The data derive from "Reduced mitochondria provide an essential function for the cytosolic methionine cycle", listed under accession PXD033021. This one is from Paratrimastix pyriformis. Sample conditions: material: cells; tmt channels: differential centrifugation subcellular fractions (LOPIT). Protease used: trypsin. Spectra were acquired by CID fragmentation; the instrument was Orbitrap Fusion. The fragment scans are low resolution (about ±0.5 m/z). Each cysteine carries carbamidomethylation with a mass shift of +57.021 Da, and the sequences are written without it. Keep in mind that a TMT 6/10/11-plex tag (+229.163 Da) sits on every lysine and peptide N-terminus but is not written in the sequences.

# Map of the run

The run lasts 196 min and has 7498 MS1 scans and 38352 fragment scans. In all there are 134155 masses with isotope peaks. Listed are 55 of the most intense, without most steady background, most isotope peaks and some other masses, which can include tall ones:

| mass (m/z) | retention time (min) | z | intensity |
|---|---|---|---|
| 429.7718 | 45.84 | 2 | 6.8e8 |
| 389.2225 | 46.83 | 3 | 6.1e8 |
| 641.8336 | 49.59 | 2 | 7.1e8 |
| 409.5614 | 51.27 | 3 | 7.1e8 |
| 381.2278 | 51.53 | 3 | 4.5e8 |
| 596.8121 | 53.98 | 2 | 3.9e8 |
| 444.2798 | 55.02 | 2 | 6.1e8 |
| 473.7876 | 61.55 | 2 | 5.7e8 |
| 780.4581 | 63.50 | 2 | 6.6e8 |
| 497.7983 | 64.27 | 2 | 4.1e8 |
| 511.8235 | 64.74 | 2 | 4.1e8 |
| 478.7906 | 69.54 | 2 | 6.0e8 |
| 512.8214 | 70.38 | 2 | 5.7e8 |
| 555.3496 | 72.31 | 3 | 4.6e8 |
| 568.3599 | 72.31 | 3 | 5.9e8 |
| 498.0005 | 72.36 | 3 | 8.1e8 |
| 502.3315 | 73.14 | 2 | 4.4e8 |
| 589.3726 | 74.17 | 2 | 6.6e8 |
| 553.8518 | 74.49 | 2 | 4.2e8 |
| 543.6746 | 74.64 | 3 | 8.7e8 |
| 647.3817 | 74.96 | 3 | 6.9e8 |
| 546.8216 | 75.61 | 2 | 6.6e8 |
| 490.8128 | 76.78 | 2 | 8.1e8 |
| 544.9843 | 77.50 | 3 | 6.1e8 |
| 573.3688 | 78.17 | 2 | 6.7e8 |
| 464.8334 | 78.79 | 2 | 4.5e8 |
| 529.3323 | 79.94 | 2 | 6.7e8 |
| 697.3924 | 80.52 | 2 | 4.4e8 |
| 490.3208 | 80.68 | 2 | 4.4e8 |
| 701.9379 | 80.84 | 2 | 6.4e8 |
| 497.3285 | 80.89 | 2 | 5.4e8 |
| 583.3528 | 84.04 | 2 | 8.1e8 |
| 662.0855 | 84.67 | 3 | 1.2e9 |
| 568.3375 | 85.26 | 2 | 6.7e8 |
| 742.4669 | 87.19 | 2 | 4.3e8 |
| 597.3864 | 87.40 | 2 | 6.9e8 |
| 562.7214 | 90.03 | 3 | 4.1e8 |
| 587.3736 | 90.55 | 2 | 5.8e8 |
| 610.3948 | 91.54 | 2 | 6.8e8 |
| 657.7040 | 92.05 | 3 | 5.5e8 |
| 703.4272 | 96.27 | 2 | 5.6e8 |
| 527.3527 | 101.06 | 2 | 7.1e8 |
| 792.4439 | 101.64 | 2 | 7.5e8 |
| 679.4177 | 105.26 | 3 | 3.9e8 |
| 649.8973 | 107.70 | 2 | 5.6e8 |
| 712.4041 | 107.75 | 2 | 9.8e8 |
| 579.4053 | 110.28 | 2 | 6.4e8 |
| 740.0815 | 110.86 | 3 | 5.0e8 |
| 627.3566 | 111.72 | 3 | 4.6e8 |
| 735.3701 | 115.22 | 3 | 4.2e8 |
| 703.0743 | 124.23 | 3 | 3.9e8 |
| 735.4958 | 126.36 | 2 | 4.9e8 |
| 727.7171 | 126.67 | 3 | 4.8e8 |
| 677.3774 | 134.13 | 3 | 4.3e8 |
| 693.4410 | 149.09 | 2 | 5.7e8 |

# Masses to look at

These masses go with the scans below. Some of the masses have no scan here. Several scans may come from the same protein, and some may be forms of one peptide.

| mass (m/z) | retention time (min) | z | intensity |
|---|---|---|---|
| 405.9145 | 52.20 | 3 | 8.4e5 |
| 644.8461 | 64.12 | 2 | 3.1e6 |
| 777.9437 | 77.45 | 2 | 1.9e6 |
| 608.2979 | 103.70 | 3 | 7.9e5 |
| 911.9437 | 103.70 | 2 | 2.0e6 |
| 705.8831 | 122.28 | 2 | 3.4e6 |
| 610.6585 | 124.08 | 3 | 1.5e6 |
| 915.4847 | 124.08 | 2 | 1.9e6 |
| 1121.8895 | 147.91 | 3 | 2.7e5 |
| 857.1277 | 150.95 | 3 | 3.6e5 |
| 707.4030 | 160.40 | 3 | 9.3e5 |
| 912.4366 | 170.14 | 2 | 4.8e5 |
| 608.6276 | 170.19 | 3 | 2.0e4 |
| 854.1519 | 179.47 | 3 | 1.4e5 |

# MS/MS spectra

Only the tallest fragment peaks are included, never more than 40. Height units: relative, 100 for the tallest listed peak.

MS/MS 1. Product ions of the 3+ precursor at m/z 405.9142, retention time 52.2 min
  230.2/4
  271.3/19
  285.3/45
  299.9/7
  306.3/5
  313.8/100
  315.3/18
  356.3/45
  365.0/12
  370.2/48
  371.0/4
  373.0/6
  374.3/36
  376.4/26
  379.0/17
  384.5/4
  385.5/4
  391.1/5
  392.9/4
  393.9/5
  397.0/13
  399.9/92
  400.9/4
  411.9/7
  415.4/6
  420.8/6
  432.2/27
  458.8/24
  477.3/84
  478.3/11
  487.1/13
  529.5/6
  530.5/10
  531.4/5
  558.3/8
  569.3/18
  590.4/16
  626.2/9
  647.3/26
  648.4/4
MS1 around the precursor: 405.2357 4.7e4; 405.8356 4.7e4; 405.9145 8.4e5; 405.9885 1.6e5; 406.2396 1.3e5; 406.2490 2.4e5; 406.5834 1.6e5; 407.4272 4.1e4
Match: AMHGLTK (high, 99%)
Protein: Nucleolar 27S pre-rRNA processing Urb2/Npa2 C-terminal domain-containing protein (PAPYR_2978, A0ABQ8USQ2)
Fragment matches: 313.8 b4(2+), 399.9 p-H2O(3+), 477.3 y2, 370.2 b5(2+), 285.3 b3(2+), 432.2 b2, 647.3 y4, 376.4 y1, 315.3 y4-H2O(2+), 569.3 b3, 590.4 y3, 478.3 y2 isotope, 626.2 b4, 420.8 b6(2+), 648.4 y4 isotope, 392.9 y5(2+)

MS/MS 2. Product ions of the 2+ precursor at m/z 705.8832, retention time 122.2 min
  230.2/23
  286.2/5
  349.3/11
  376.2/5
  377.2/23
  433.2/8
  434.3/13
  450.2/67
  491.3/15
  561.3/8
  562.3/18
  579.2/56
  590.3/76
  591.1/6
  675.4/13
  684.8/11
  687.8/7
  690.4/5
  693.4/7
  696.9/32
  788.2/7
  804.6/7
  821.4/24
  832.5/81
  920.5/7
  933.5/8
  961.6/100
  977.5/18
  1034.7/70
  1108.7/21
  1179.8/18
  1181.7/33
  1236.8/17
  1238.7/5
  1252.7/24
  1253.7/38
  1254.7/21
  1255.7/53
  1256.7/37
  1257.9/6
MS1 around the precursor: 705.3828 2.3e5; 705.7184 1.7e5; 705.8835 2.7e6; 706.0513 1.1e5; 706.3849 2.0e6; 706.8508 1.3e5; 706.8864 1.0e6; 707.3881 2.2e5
Match: FGGVIEEFAGR (high, 99%)
Protein: Nucleolar 27S pre-rRNA processing Urb2/Npa2 C-terminal domain-containing protein (PAPYR_2978, A0ABQ8USQ2)
Fragment matches: 961.6 b7, 832.5 b6, 590.3 b4, 1034.7 y10, 450.2 y4, 579.2 y5, 696.9 p-H2O(2+), 821.4 y7, 377.2 b1, 1108.7 b8, 1179.8 b9, 562.3 a4 or y5-NH3, 977.5 y9, 1236.8 b10, 491.3 b3, 675.4 a5, 434.3 b2, 349.3 a1, 933.5 a7, 433.2 y4-NH3, 561.3 y5-H2O, 920.5 y8, 591.1 b4 isotope, 690.4 y6-H2O, 286.2 y3-NH3

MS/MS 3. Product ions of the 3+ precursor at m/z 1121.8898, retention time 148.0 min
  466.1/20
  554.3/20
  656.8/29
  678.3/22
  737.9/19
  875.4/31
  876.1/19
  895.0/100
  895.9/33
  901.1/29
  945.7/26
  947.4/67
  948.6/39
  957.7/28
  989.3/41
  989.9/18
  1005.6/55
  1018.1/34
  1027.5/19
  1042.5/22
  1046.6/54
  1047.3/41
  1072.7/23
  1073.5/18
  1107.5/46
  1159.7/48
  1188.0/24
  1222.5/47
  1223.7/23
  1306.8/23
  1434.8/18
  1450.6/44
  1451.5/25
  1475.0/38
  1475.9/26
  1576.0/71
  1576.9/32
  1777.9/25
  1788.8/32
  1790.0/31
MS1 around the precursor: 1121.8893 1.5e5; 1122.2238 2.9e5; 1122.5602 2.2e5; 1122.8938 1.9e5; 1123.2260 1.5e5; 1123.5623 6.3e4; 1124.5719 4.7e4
Match: SGIQFLNGPPAYTPAGIDIDCPDGPTAFSR (fairly high, 90%)
Protein: Eukaryotic translation initiation factor 2A (PAPYR_1097, A0ABQ8UXZ4)
Fragment matches: 895.0 y17(2+), 1576.0 b13, 947.4 y9, 1046.6 b8, 1159.7 y22(2+), 1222.5 y11, 1107.5 y10, 1450.6 y13, 948.6 y9 isotope, 1018.1 y19-H2O(2+), 1576.9 b13 isotope, 1788.8 y17, 875.4 b6, 1790.0 y17 isotope, 901.1 b16(2+), 957.7 b17(2+), 945.7 y18(2+), 1451.5 y13 isotope, 1188.0 y23(2+), 678.3 y6, 554.3 y10(2+), 737.9 b12(2+)

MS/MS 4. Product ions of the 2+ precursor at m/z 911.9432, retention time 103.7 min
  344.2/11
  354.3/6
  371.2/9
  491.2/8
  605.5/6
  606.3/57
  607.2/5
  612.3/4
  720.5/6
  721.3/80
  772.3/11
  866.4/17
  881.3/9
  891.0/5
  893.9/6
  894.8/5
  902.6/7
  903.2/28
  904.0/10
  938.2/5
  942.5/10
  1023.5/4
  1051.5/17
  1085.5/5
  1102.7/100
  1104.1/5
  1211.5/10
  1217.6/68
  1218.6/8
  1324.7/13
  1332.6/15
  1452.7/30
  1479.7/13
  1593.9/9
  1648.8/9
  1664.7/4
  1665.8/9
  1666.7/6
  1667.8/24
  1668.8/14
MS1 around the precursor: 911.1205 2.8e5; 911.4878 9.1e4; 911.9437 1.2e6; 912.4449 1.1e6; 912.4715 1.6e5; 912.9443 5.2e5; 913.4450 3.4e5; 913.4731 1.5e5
Match: NFDDCGLCLQPVR (high, 99%)
Protein: histidine kinase (PAPYR_4923, A0ABQ8UNP8)
Fragment matches: 1102.7 y9, 721.3 b4, 1217.6 y10, 606.3 b3, 1452.7 b10, 903.2 p-H2O(2+), 1051.5 b7, 1332.6 y11, 1324.7 b9, 1479.7 y12, 772.3 y6, 344.2 b1, 1211.5 b8, 942.5 y8, 371.2 y3, 881.3 b5, 1648.8 b12, 1218.6 y10 isotope, 491.2 b2, 354.3 y3-NH3, 607.2 b3 isotope, 1085.5 y9-NH3, 1023.5 a7, 612.3 y5

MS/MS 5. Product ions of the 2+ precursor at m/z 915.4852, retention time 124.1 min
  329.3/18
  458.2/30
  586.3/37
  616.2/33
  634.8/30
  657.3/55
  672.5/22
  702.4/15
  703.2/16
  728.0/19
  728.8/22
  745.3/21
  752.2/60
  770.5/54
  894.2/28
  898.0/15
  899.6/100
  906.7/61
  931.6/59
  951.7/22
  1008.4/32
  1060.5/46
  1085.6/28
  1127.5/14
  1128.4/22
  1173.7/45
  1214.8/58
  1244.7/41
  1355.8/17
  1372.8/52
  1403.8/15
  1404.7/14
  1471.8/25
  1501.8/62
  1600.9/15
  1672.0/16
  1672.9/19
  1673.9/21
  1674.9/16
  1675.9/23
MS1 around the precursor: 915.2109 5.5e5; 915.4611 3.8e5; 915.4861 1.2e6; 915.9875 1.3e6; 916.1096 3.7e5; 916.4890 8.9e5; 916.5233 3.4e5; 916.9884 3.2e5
Match: VEQAIEWEQEIAR (high, 99%)
Protein: Eukaryotic translation initiation factor 2A (PAPYR_1097, A0ABQ8UXZ4)
Fragment matches: 899.6 b6, 1501.8 y12, 906.7 p-H2O(2+), 931.6 y7, 1214.8 b8, 657.3 b4, 770.5 b5, 1372.8 y11, 1060.5 y8, 1173.7 y9, 1244.7 y10, 586.3 b3, 616.2 y5, 458.2 b2, 1085.6 b7, 1471.8 b10, 745.3 y6, 329.3 b1, 1355.8 y11-NH3

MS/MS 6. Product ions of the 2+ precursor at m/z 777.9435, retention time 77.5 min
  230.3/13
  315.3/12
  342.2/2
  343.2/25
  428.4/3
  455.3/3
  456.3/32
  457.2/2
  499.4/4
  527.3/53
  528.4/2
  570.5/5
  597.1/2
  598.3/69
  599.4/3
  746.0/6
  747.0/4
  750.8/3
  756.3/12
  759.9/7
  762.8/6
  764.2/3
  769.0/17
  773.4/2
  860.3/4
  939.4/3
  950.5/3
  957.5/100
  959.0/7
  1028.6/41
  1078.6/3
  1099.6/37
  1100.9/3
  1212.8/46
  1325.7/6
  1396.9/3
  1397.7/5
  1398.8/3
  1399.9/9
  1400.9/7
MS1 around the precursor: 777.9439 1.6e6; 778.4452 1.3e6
Match: ILAAPSPAQGTSGR (high, 99%)
Protein: Nucleolar 27S pre-rRNA processing Urb2/Npa2 C-terminal domain-containing protein (PAPYR_2978, A0ABQ8USQ2)
Fragment matches: 957.5 y10, 598.3 b4, 527.3 b3, 1212.8 y13, 1028.6 y11, 1099.6 y12, 456.3 b2, 343.2 b1, 769.0 p-H2O(2+), 756.3 y8-NH3, 315.3 a1, 570.5 a4, 499.4 a3, 860.3 y9, 1078.6 b9, 950.5 b8, 428.4 a2, 599.4 b4 isotope, 939.4 y10-H2O, 528.4 b3 isotope, 457.2 b2 isotope, 773.4 y8

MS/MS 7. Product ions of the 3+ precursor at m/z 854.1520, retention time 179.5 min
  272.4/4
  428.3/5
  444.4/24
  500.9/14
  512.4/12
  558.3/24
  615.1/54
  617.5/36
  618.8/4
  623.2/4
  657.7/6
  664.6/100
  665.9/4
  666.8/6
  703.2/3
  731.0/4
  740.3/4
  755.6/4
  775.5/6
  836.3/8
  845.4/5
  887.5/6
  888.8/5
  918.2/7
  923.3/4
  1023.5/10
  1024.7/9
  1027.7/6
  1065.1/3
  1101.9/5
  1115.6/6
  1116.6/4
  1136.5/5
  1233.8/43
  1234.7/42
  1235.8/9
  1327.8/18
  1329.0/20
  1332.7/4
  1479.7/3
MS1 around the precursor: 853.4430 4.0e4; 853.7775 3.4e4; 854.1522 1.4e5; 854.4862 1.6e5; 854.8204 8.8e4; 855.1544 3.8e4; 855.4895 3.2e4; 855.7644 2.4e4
Match: ACLEALLDLVPLPAPAAGTSVPR (fairly high, 90%)
Protein: Nucleolar 27S pre-rRNA processing Urb2/Npa2 C-terminal domain-containing protein (PAPYR_2978, A0ABQ8USQ2)
Fragment matches: 664.6 b10(2+), 615.1 b9(2+), 1233.8 y13, 617.5 y13(2+), 444.4 b6(2+), 558.3 b8(2+), 1327.8 b10, 500.9 b7(2+), 512.4 y11(2+), 1023.5 y11, 666.8 y14(2+), 1115.6 b8, 887.5 b6, 428.3 y9(2+), 1332.7 y14, 272.4 y2, 1116.6 b8 isotope, 740.3 y8-H2O, 703.2 b4

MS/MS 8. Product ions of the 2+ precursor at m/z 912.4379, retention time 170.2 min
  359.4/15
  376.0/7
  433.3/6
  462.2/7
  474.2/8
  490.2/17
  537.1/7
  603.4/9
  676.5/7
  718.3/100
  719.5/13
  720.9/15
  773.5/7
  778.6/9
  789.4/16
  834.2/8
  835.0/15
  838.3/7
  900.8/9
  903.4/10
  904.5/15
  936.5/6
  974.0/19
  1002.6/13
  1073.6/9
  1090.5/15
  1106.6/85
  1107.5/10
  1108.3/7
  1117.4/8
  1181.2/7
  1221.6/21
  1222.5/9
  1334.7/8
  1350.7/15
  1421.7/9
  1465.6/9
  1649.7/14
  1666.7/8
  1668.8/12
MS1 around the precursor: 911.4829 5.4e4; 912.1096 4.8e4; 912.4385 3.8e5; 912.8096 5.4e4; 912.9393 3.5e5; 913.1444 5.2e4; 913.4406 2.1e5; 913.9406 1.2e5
Match: EMIDWWMEALDR (high, 99%)
Protein: Nucleolar 27S pre-rRNA processing Urb2/Npa2 C-terminal domain-containing protein (PAPYR_2978, A0ABQ8USQ2)
Fragment matches: 718.3 b4, 1106.6 y8, 1221.6 y9 or b7, 490.2 b2, 904.5 b5, 1350.7 b8, 359.4 b1, 1090.5 b6, 1649.7 b11, 719.5 b4 isotope, 1107.5 y8 isotope, 1465.6 y11, 1421.7 b9, 603.4 y5 or b3, 1334.7 y10, 474.2 y4, 462.2 a2

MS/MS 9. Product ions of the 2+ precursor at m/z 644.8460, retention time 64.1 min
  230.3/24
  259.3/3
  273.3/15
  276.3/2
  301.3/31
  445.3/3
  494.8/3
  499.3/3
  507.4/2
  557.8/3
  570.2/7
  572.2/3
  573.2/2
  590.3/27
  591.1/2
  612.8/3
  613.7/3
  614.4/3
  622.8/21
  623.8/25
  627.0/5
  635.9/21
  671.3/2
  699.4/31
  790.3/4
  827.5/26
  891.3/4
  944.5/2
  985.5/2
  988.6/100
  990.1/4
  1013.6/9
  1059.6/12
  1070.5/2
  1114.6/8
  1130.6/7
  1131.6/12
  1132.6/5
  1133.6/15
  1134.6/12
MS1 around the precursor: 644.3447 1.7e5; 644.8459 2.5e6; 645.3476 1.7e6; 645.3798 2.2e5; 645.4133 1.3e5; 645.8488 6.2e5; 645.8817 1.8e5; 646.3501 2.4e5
Match: APTAEQWTR (high, 99%)
Protein: Nucleolar 27S pre-rRNA processing Urb2/Npa2 C-terminal domain-containing protein (PAPYR_2978, A0ABQ8USQ2)
Fragment matches: 988.6 y8, 301.3 b1, 699.4 b5, 590.3 y4, 827.5 b6, 635.9 p-H2O(2+), 273.3 a1, 1013.6 b7, 1114.6 b8, 570.2 b4, 790.3 y6, 891.3 y7, 499.3 b3, 445.3 y3-NH3, 259.3 y2-NH3, 494.8 y8(2+), 572.2 y4-H2O, 276.3 y2, 671.3 a5, 985.5 a7, 591.1 y4 isotope

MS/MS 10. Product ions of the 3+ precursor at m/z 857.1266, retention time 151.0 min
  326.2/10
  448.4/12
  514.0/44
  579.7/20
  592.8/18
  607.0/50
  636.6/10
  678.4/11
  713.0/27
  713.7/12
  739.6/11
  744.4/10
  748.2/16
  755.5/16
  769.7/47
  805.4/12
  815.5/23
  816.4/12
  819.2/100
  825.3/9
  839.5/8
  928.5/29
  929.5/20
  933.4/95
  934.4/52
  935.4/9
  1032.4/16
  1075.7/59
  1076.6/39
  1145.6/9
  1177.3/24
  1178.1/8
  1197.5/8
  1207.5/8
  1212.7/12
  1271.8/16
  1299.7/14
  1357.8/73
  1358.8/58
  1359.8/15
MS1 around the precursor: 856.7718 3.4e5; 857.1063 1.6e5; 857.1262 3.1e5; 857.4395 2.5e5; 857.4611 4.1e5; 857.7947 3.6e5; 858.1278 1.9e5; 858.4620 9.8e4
Match: ACLLGALFHPDLVPGYAAAMPR (fairly high, 90%)
Protein: Nucleolar 27S pre-rRNA processing Urb2/Npa2 C-terminal domain-containing protein (PAPYR_2978, A0ABQ8USQ2)
Fragment matches: 819.2 b13(2+), 933.4 y9, 1357.8 y13, 1075.7 b8, 1358.8 y13 isotope, 934.4 y9 isotope, 607.0 b9(2+), 769.7 b12(2+), 1076.6 b8 isotope, 928.5 b7, 713.0 b11(2+), 815.5 b6, 929.5 b7 isotope, 748.2 y14(2+), 1032.4 y10, 816.4 b6 isotope, 1212.7 b9, 744.4 b5, 1145.6 y11

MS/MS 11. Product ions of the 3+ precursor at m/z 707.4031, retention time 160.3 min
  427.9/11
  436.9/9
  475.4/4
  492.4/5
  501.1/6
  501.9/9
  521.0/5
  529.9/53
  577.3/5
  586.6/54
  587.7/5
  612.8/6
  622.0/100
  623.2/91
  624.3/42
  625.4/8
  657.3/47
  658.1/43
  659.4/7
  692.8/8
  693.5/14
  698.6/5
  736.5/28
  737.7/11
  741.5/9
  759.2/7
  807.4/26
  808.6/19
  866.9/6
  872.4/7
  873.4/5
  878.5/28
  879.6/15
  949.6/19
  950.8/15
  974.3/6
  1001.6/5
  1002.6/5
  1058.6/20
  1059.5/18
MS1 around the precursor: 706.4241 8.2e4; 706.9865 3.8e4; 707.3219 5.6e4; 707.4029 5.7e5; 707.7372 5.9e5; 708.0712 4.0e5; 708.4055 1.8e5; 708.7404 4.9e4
Match: DLAETLEGLAAALPHTLR (high, 99%)
Protein: Nucleolar 27S pre-rRNA processing Urb2/Npa2 C-terminal domain-containing protein (PAPYR_2978, A0ABQ8USQ2)
Fragment matches: 622.0 b10(2+), 586.6 b9(2+), 529.9 b8(2+), 657.3 b11(2+), 878.5 y8, 736.5 y6, 807.4 y7, 1058.6 b8, 949.6 y9, 879.6 y8 isotope, 741.5 b5-H2O, 436.9 b6(2+), 692.8 b12(2+), 872.4 b6, 759.2 b5, 612.8 b10-H2O(2+), 1001.6 b7, 577.3 b9-H2O(2+), 873.4 b6 isotope, 475.4 y9(2+)

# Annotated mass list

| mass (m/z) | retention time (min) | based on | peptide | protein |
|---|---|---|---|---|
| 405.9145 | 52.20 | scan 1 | AMHGLTK | Nucleolar 27S pre-rRNA processing Urb2/Npa2 C-terminal domain-containing protein (A0ABQ8USQ2) |
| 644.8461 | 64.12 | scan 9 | APTAEQWTR | Nucleolar 27S pre-rRNA processing Urb2/Npa2 C-terminal domain-containing protein (A0ABQ8USQ2) |
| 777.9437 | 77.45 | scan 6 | ILAAPSPAQGTSGR | Nucleolar 27S pre-rRNA processing Urb2/Npa2 C-terminal domain-containing protein (A0ABQ8USQ2) |
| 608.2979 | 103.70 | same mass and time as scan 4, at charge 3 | NFDDCGLCLQPVR | histidine kinase (A0ABQ8UNP8) |
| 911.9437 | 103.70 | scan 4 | NFDDCGLCLQPVR | histidine kinase (A0ABQ8UNP8) |
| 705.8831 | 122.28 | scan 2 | FGGVIEEFAGR | Nucleolar 27S pre-rRNA processing Urb2/Npa2 C-terminal domain-containing protein (A0ABQ8USQ2) |
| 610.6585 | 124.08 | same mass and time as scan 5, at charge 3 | VEQAIEWEQEIAR | Eukaryotic translation initiation factor 2A (A0ABQ8UXZ4) |
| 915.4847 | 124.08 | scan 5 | VEQAIEWEQEIAR | Eukaryotic translation initiation factor 2A (A0ABQ8UXZ4) |
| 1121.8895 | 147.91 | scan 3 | SGIQFLNGPPAYTPAGIDIDCPDGPTAFSR | Eukaryotic translation initiation factor 2A (A0ABQ8UXZ4) |
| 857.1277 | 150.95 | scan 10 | ACLLGALFHPDLVPGYAAAMPR | Nucleolar 27S pre-rRNA processing Urb2/Npa2 C-terminal domain-containing protein (A0ABQ8USQ2) |
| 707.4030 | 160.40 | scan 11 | DLAETLEGLAAALPHTLR | Nucleolar 27S pre-rRNA processing Urb2/Npa2 C-terminal domain-containing protein (A0ABQ8USQ2) |
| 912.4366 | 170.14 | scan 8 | EMIDWWMEALDR | Nucleolar 27S pre-rRNA processing Urb2/Npa2 C-terminal domain-containing protein (A0ABQ8USQ2) |
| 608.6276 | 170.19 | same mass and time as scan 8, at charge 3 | EMIDWWMEALDR | Nucleolar 27S pre-rRNA processing Urb2/Npa2 C-terminal domain-containing protein (A0ABQ8USQ2) |
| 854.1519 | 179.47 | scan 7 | ACLEALLDLVPLPAPAAGTSVPR | Nucleolar 27S pre-rRNA processing Urb2/Npa2 C-terminal domain-containing protein (A0ABQ8USQ2) |

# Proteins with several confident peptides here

- Scans 1, 2, 6, 7, 8, 9, 10 and 11: 8 peptides of Nucleolar 27S pre-rRNA processing Urb2/Npa2 C-terminal domain-containing protein (PAPYR_2978, A0ABQ8USQ2). These scans cover residues 235-256, 627-637, 818-824, 916-927, 942-959, 989-997, 1002-1015 and 1719-1741 of its 1858 residues.
- Scans 3 and 5: 2 peptides of Eukaryotic translation initiation factor 2A (PAPYR_1097, A0ABQ8UXZ4). These scans cover residues 12-41 and 768-780 of its 790 residues.